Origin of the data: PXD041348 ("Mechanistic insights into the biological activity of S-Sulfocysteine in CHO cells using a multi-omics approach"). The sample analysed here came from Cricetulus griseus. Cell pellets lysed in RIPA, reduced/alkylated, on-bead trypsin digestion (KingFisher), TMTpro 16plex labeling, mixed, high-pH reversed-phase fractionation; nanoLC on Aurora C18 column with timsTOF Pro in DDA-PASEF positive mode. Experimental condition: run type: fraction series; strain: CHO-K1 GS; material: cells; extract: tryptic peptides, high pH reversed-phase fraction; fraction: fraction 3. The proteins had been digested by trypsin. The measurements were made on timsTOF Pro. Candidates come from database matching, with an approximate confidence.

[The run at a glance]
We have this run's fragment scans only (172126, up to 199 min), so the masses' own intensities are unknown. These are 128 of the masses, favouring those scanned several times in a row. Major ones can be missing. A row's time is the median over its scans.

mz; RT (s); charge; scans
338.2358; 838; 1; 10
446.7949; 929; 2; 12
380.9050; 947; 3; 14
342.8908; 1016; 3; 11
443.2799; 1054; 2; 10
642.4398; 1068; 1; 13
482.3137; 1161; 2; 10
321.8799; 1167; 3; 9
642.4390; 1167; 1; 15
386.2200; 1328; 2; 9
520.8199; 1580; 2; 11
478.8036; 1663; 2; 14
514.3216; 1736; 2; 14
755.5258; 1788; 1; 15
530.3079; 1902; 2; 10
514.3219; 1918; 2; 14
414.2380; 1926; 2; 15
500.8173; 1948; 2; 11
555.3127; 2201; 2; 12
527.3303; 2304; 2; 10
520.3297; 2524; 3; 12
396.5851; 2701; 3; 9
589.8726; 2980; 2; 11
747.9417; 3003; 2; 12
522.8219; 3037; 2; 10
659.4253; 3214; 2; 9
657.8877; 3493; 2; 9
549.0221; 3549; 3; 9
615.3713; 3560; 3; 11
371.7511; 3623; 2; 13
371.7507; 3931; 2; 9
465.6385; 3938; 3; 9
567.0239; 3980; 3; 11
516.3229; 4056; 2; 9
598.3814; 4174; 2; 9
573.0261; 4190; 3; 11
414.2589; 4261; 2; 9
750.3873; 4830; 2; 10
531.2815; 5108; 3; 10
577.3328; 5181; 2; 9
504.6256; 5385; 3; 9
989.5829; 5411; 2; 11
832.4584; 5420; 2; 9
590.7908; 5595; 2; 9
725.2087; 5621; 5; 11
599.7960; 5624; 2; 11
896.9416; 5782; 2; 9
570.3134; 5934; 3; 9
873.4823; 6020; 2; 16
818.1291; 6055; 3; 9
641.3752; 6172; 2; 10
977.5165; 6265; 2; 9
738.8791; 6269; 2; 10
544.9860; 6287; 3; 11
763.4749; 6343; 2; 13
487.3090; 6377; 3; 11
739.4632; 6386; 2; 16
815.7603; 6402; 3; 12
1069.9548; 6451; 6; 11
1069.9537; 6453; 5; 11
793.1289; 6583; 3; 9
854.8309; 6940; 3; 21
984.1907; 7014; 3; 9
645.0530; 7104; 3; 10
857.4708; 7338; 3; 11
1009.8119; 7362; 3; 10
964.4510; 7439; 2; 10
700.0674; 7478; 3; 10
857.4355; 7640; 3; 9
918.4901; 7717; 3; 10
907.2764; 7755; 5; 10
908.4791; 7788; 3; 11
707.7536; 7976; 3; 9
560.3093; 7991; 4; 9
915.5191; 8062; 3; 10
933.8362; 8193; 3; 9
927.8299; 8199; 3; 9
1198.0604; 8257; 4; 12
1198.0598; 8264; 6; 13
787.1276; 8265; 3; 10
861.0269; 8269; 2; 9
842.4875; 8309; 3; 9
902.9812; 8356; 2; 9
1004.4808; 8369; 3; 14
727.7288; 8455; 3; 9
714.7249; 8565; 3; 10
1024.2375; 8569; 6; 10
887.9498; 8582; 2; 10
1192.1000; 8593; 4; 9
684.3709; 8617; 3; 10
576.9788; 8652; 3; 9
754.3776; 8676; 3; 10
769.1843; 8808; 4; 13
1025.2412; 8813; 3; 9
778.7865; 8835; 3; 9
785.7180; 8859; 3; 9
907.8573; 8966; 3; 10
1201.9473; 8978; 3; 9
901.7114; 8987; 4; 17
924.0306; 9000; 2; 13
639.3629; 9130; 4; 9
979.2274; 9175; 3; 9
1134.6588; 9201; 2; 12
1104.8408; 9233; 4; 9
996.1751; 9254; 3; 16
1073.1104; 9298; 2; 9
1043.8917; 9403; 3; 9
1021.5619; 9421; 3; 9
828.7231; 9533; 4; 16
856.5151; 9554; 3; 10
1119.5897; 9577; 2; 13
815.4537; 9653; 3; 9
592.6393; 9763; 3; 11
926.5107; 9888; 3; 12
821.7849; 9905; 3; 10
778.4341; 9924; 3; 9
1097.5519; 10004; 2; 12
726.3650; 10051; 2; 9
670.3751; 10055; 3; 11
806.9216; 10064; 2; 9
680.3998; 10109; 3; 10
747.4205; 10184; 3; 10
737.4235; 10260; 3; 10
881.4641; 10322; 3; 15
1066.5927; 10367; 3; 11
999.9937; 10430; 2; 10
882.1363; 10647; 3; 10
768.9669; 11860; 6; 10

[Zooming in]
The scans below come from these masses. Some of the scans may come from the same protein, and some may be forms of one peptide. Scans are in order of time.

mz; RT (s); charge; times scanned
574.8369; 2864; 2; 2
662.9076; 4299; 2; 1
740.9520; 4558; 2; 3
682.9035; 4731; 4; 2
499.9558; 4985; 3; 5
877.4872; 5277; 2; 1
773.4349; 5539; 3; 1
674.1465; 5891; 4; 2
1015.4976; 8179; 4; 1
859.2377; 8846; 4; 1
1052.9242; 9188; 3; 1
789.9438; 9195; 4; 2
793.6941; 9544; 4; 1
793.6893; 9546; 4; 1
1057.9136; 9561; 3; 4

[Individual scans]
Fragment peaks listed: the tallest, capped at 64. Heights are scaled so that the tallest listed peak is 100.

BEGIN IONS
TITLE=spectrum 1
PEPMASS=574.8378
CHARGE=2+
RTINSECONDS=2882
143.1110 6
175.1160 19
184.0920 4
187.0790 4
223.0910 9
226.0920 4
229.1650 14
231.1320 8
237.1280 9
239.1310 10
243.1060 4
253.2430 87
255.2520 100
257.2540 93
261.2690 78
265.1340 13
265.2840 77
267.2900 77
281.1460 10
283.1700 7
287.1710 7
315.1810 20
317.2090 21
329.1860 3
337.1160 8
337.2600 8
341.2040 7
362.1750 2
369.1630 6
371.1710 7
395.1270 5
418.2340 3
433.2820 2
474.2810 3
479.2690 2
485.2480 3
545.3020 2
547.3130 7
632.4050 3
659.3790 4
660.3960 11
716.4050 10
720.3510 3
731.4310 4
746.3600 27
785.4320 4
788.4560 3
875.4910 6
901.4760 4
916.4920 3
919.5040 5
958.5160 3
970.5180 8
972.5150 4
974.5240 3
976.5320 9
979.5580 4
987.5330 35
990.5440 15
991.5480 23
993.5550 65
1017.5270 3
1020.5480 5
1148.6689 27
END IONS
Peak annotations:
175.12: y1
418.23: y4
659.38: y7
716.41: y8
547.31: b3
660.40: b4
731.43: b5
788.46: b6
875.49: b7
632.41: a4
1148.67: precursor
Interpretation: (tmtpro)-QGGLAGSVR (90%)

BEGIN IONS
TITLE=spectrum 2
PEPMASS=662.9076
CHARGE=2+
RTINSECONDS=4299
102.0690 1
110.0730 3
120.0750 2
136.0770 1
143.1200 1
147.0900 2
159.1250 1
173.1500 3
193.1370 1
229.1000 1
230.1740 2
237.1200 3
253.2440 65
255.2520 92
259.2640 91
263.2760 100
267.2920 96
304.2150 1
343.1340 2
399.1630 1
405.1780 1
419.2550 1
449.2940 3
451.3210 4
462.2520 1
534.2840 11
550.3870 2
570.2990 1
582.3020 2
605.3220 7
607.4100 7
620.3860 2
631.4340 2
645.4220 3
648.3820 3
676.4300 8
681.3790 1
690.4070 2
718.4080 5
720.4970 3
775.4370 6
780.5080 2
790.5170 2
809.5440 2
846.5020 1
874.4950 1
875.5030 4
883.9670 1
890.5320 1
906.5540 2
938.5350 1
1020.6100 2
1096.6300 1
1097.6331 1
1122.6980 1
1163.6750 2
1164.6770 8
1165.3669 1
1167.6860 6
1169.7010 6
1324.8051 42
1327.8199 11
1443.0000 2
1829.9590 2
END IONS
Peak annotations:
451.32: y1
550.39: y2
607.41: y3
720.50: y4
906.55: y6
419.26: b1
534.28: b2
605.32: b3
718.41: b4
775.44: b5
874.50: b6
690.41: a4
846.50: a6
1324.81: precursor
Interpretation: (tmtpro)-NDAIGVK(tmtpro) (80%)

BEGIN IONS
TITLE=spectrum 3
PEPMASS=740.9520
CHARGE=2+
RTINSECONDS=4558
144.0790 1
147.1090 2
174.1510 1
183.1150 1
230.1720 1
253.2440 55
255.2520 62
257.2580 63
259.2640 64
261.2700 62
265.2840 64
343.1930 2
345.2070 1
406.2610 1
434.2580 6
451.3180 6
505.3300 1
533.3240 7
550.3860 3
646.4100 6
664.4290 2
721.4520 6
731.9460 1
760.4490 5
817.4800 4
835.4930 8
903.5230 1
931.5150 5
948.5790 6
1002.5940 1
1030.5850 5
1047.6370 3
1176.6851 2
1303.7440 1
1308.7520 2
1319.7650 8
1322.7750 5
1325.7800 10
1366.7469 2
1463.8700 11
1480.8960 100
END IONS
Peak annotations:
451.32: y1
550.39: y2
664.43: y3
721.45: y4
835.49: y5
948.58: y6
1047.64: y7
434.26: b1
533.32: b2
646.41: b3
760.45: b4
817.48: b5
931.52: b6
1030.59: b7
406.26: a1
505.33: a2
903.52: a6
1002.59: a7
731.95: precursor-H2O^2
1480.90: precursor
Interpretation: (tmtpro)-EVINGNVK(tmtpro) (90%)

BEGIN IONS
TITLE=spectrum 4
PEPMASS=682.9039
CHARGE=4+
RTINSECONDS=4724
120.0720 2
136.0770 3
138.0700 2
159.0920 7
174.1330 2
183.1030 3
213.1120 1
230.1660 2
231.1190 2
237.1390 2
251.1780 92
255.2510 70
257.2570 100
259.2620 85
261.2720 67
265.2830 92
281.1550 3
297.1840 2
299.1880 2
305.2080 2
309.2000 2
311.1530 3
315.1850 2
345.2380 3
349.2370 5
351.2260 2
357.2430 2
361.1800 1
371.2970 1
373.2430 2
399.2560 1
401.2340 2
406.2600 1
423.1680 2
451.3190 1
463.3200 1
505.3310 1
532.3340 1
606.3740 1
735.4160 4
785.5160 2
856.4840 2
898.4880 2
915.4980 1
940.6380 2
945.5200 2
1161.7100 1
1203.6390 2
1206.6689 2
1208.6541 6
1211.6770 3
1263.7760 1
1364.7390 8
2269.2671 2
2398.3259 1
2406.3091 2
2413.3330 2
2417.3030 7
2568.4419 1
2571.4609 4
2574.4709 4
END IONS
Peak annotations:
451.32: y1
940.64: y3
406.26: b1
505.33: b2
606.37: b3
735.42: b4
898.49: b5
136.08: imm(Y)
Interpretation: (tmtpro)-TVTEYK(tmtpro)VDEDGK(tmtpro)K(tmtpro) (90%)

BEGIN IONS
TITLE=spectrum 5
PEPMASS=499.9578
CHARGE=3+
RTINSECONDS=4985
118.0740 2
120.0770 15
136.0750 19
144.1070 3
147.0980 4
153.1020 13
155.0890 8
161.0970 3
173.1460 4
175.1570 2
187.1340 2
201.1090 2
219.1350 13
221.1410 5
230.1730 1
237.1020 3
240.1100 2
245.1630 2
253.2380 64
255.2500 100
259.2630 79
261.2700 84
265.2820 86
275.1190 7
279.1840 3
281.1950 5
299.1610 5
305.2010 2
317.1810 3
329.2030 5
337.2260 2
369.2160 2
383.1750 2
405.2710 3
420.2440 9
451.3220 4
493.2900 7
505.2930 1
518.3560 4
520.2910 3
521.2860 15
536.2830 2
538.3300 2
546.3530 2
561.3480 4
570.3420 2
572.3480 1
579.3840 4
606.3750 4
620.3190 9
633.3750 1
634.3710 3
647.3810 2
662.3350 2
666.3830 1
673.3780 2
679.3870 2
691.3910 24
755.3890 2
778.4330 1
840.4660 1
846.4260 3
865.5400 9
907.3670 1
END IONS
Peak annotations:
451.32: y1
579.38: y2
420.24: b1
521.29: b2
634.37: b3
691.39: b4
673.38: b4-H2O
493.29: a2
606.38: a3
Interpretation: (tmtpro)-DTLGPMQK(tmtpro) (90%)

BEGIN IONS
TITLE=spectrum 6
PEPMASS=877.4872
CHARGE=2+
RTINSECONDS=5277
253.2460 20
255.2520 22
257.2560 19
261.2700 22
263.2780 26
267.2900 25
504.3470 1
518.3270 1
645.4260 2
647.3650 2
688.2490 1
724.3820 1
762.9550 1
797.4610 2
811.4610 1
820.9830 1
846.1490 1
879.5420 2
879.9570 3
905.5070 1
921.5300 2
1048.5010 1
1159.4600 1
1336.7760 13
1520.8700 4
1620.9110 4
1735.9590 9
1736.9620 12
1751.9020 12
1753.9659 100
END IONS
Peak annotations:
921.53: y6
518.33: b2
647.37: b3
1336.78: b6
1520.87: b8
811.46: b9^2
1753.97: precursor
Interpretation: (tmtpro)-NVEWAK(tmtpro)PSTN (90%)

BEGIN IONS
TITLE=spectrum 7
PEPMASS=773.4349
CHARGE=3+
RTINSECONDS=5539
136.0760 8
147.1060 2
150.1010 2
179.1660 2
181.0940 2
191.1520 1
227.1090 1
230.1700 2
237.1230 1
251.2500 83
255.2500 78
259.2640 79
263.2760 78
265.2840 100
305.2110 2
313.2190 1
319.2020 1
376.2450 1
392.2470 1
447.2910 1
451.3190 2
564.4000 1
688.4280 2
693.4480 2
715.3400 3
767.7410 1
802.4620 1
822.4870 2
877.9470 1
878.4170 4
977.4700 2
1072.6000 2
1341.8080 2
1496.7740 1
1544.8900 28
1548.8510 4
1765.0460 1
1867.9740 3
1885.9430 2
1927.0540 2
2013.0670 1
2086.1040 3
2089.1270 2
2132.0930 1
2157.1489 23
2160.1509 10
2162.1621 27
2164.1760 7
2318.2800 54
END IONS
Peak annotations:
451.32: y1
564.40: y2
693.45: y3
822.49: y4
1341.81: y6
1927.05: y10
392.25: b1
715.34: b3
977.47: b5
877.95: b9^2
1867.97: b10
2318.28: precursor
136.08: imm(Y)
Interpretation: (tmtpro)-SYC(cam)YVSK(tmtpro)EELK(tmtpro) (90%)

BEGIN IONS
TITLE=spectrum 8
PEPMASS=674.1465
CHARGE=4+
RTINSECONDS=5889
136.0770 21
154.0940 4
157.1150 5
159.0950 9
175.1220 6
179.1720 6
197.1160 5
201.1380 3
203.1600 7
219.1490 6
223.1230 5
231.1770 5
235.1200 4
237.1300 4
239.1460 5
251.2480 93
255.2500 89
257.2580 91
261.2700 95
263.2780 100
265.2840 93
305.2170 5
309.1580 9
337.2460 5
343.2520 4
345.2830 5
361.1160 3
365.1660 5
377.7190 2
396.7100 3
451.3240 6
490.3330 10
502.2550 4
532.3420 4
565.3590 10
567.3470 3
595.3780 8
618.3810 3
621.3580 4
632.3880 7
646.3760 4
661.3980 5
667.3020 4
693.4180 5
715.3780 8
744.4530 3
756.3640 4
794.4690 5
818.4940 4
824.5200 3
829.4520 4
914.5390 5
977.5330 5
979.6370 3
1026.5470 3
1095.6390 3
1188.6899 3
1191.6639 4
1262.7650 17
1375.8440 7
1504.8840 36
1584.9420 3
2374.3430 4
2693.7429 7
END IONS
Peak annotations:
451.32: y1
565.36: y2
693.42: y3
794.47: y4
979.64: b3
490.33: b3^2
1262.77: b6
1375.84: b7
1504.88: b8
1584.94: b9-NH3
305.22: intact tag
Interpretation: (tmtpro)-EK(tmtpro)LPGELEPVQATQNK(tmtpro) (90%)

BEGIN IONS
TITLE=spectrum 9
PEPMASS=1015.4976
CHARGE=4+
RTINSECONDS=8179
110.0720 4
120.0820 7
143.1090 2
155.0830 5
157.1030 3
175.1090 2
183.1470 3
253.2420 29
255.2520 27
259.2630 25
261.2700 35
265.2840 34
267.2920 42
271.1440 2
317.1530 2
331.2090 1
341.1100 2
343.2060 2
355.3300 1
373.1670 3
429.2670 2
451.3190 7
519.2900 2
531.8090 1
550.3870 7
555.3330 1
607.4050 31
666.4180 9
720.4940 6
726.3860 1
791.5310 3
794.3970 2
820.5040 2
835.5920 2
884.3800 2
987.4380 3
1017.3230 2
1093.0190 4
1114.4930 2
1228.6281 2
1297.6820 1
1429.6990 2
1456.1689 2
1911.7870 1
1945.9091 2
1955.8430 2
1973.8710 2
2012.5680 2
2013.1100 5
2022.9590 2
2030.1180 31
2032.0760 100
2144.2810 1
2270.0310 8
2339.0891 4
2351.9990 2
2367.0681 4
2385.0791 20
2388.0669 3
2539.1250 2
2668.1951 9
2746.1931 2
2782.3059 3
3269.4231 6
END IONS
Peak annotations:
451.32: y1
550.39: y2
607.41: y3
720.49: y4
791.53: y5
666.42: b3
820.50: b5
1228.63: b8
1429.70: b10
1973.87: b14
987.44: b14^2
2385.08: b18
2539.13: b20
2668.20: b21
1955.84: b14-H2O
2367.07: b18-H2O
110.07: imm(H)
120.08: imm(F)
Interpretation: (tmtpro)-ITFPGC(cam)FTNSC(cam)C(cam)SHPLSNPGELEENDAIGVK(tmtpro) (90%)

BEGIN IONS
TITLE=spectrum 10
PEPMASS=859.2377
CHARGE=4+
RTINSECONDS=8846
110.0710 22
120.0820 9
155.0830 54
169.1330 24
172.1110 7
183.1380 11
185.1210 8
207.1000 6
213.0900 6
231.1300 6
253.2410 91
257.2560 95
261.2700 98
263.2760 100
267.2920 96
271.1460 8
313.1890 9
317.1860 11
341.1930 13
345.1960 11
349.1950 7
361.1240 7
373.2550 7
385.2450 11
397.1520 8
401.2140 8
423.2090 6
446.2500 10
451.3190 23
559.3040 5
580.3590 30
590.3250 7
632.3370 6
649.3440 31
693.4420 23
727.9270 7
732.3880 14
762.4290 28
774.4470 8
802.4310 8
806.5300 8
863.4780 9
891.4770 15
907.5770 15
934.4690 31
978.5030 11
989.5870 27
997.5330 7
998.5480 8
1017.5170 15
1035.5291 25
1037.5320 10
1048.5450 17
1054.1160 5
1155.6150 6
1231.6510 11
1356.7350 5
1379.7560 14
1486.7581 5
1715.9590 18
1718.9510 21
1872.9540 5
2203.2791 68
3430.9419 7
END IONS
Peak annotations:
451.32: y1
580.36: y2
693.44: y3
806.53: y4
907.58: y5
989.59: y17^2
2203.28: y20
649.34: b4
762.43: b5
891.48: b6
978.50: b7
1035.53: b8
1231.65: b10
1017.52: b8-H2O
863.48: a6
110.07: imm(H)
Interpretation: (tmtpro)-GESALESGPVPGAPGGGPVHAVTVVTLLEK(tmtpro) (90%)

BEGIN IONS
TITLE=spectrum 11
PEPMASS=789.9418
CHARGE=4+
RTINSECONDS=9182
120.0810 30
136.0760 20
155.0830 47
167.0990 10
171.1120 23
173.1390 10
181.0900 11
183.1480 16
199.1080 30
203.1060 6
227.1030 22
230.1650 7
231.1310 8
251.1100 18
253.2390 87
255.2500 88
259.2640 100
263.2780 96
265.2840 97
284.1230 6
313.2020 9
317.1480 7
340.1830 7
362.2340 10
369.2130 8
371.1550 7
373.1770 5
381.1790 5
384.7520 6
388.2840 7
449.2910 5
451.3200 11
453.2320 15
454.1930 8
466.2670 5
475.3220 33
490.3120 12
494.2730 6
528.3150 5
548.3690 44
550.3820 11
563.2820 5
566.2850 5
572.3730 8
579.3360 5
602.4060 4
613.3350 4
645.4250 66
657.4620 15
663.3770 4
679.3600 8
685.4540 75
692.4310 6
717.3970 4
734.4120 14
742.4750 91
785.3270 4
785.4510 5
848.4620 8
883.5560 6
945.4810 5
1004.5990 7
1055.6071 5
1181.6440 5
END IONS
Peak annotations:
451.32: y1
548.37: y2
645.43: y3
742.48: y4
362.23: b1
475.32: b2
572.37: b3
685.45: b4
883.56: b6
1055.61: b8
657.46: a4
785.45: precursor-H2O^4
284.12: internal PGE
369.21: internal LPTG
371.16: internal PTGD
381.18: internal PGEP
466.27: internal PLPTG
566.29: internal PEPEL
Interpretation: (tmtpro)-GIPLPTGDTSPEPELLPGEPLPPPK(tmtpro) (90%)

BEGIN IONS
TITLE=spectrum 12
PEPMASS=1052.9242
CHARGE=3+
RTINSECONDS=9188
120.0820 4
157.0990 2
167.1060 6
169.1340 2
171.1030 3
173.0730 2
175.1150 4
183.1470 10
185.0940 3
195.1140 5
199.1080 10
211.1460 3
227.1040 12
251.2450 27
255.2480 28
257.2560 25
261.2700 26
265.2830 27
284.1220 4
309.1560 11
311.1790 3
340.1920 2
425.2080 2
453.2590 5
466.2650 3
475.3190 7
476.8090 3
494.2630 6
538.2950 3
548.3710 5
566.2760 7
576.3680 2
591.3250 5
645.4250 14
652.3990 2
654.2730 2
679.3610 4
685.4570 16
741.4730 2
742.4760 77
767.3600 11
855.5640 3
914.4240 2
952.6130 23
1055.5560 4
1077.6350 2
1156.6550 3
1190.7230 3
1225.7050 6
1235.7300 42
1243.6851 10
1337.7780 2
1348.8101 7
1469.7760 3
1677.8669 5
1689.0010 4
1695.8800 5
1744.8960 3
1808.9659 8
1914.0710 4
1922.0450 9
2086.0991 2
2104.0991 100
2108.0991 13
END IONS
Same neutral mass as scan 11, in a different charge state and at about the same time. Recurring here: scan 11's b2, b4, y2, y3 and y4.
Peak annotations:
548.37: y2
645.43: y3
742.48: y4
855.56: y5
952.61: y6
476.81: y6^2
1235.73: y9
1348.81: y10
1914.07: y15
475.32: b2
685.46: b4
1156.66: b9
1243.69: b10
1469.78: b12
1695.88: b14
1808.97: b15
1922.05: b16
1677.87: b14-H2O
284.12: internal PGE
466.27: internal PLPTG
494.26: internal PGEPL
679.36: internal PEPELL
Interpretation: (tmtpro)-GIPLPTGDTSPEPELLPGEPLPPPK(tmtpro) (99%)

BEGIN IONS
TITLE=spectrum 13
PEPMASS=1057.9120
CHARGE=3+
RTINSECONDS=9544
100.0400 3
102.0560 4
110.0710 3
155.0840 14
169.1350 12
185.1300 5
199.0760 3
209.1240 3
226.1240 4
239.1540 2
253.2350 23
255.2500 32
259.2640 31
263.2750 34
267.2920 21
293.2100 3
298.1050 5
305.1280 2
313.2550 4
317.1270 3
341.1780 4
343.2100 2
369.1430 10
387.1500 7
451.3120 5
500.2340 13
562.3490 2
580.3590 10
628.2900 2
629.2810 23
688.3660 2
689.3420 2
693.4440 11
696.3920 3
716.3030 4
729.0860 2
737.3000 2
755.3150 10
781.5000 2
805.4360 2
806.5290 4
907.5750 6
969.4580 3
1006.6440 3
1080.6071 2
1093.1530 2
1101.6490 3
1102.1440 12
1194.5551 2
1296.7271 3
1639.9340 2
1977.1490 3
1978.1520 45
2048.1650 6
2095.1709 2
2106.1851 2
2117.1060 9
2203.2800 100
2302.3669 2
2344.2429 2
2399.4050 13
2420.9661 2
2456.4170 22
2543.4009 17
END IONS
Against scan 10, the neutral mass is about 262.21 Da lighter. Recurring here: that scan's y1, y2, y3, y4, y5 and y20. Shifted by that mass: scan 10's b5 to 500.23, b6 to 629.28, b7 to 716.30, b10 to 969.46.
Peak annotations:
451.31: y1
580.36: y2
693.44: y3
806.53: y4
907.58: y5
1006.64: y6
1978.15: y17
2106.19: y19
2203.28: y20
1102.14: y20^2
2302.37: y21
2399.41: y22
2456.42: y23
2543.40: y24
100.04: b1
387.15: b4
500.23: b5
629.28: b6
716.30: b7
969.46: b10
1194.56: b13
562.35: y2-H2O
1093.15: y20-H2O^2
298.11: b3-H2O
369.14: b4-H2O
755.32: b8-H2O
185.13: internal AL
341.18: internal SGPV
102.06: imm(E)
110.07: imm(H)
Interpretation: (ac)-GESALESGPVPGAPGGGPVHAVTVVTLLEK(tmtpro) (99%)

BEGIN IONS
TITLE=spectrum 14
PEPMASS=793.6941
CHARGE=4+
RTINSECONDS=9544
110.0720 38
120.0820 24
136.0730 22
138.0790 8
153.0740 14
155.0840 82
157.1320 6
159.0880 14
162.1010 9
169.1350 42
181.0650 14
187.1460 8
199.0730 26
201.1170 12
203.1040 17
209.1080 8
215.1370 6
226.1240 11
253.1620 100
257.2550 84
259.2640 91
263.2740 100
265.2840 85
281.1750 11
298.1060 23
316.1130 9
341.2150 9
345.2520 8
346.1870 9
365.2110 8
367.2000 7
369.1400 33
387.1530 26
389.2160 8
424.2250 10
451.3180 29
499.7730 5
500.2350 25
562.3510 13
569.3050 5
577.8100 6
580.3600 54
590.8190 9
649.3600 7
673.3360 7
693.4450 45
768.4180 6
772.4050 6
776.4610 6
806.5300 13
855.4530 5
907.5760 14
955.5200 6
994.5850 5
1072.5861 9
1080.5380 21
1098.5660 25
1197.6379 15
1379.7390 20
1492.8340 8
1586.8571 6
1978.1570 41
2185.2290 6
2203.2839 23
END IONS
The same neutral mass as scan 13, at another charge and at about the same time. Recurring here: scan 13's b5, y1, y2, y3, y4, y5, y17 and y20.
Peak annotations:
451.32: y1
580.36: y2
693.45: y3
806.53: y4
907.58: y5
1978.16: y17
2203.28: y20
316.11: b3
387.15: b4
500.24: b5
562.35: y2-H2O
298.11: b3-H2O
369.14: b4-H2O
110.07: imm(H)
Interpretation: (ac)-GESALESGPVPGAPGGGPVHAVTVVTLLEK(tmtpro) (90%)

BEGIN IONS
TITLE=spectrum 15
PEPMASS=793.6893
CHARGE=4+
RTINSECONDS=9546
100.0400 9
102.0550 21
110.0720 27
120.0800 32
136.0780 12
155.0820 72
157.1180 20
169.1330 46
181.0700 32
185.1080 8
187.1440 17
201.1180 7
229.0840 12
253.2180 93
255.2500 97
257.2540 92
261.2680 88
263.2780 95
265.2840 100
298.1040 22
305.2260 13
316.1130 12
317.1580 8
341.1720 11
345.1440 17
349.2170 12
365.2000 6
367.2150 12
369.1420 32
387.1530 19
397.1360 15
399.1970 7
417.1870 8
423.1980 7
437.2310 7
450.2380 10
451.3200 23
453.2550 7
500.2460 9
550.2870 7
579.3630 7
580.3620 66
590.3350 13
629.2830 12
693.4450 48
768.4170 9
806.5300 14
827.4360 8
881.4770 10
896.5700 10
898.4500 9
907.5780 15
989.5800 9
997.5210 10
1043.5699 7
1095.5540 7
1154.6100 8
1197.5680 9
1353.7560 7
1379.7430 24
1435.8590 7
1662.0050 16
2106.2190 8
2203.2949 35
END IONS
The same neutral mass as scan 13, in a different charge state and at about the same time. Recurring here: that scan's b6, y1, y2, y3, y4, y5, y19 and y20.
Peak annotations:
451.32: y1
580.36: y2
693.45: y3
806.53: y4
907.58: y5
989.58: y17^2
2106.22: y19
2203.29: y20
100.04: b1
229.08: b2
316.11: b3
387.15: b4
629.28: b6
898.45: b20^2
298.10: b3-H2O
369.14: b4-H2O
102.06: imm(E)
110.07: imm(H)
Interpretation: (ac)-GESALESGPVPGAPGGGPVHAVTVVTLLEK(tmtpro) (90%)

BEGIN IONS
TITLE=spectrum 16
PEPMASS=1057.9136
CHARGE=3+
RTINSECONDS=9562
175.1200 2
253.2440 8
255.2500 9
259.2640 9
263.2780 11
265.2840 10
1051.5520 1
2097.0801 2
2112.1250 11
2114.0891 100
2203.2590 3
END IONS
Peak annotations:
2203.26: y20
Interpretation: (ac)-GESALESGPVPGAPGGGPVHAVTVVTLLEK(tmtpro) (60%) / (tmtpro)-QLC(cam)EALSNPEC(cam)K(tmtpro)LQFTTVIVGR (10%)

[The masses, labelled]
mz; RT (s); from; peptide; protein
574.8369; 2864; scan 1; (tmtpro)-QGGLAGSVR; Cavin3
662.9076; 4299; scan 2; (tmtpro)-NDAIGVK(tmtpro) (uncertain); Idi1, if the peptide is right
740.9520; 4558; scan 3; (tmtpro)-EVINGNVK(tmtpro); Eif3g
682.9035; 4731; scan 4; (tmtpro)-TVTEYK(tmtpro)VDEDGK(tmtpro)K(tmtpro); Eif3g
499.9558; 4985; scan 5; (tmtpro)-DTLGPMQK(tmtpro); Eif3g
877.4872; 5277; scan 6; (tmtpro)-NVEWAK(tmtpro)PSTN; Eif3g
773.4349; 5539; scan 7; (tmtpro)-SYC(cam)YVSK(tmtpro)EELK(tmtpro); Idi1
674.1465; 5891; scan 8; (tmtpro)-EK(tmtpro)LPGELEPVQATQNK(tmtpro); Eif3g
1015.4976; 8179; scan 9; (tmtpro)-ITFPGC(cam)FTNSC(cam)C(cam)SHPLSNPGELEENDAIGVK(tmtpro); Idi1
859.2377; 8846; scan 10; (tmtpro)-GESALESGPVPGAPGGGPVHAVTVVTLLEK(tmtpro); Cavin3
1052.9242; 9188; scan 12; (tmtpro)-GIPLPTGDTSPEPELLPGEPLPPPK(tmtpro); Eif3g
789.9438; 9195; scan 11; (tmtpro)-GIPLPTGDTSPEPELLPGEPLPPPK(tmtpro); Eif3g
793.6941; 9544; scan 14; (ac)-GESALESGPVPGAPGGGPVHAVTVVTLLEK(tmtpro); Cavin3
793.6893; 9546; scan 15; (ac)-GESALESGPVPGAPGGGPVHAVTVVTLLEK(tmtpro); Cavin3
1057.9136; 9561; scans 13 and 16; (ac)-GESALESGPVPGAPGGGPVHAVTVVTLLEK(tmtpro); Cavin3

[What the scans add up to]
- Scans 1, 10, 13, 14 and 15: 2 peptides of Caveolae associated 3 (Cavin3, A0A3L7I0Y6). These scans cover residues 2-31 and 50-58 of its 264 residues. Scan 16 may belong here too.
- Scans 3, 4, 5, 6, 8, 11 and 12: 6 peptides of Eukaryotic translation initiation factor 3 subunit G (Eif3g, G3H6E1). These scans cover residues 33-78, 173-180, 194-209 and 311-320 of its 320 residues.
- Scans 7 and 9: 2 peptides of Isopentenyl-diphosphate Delta-isomerase 1 (Idi1, G3GR90). These scans cover residues 133-163 and 228-238 of its 285 residues. Scan 2 may belong here too.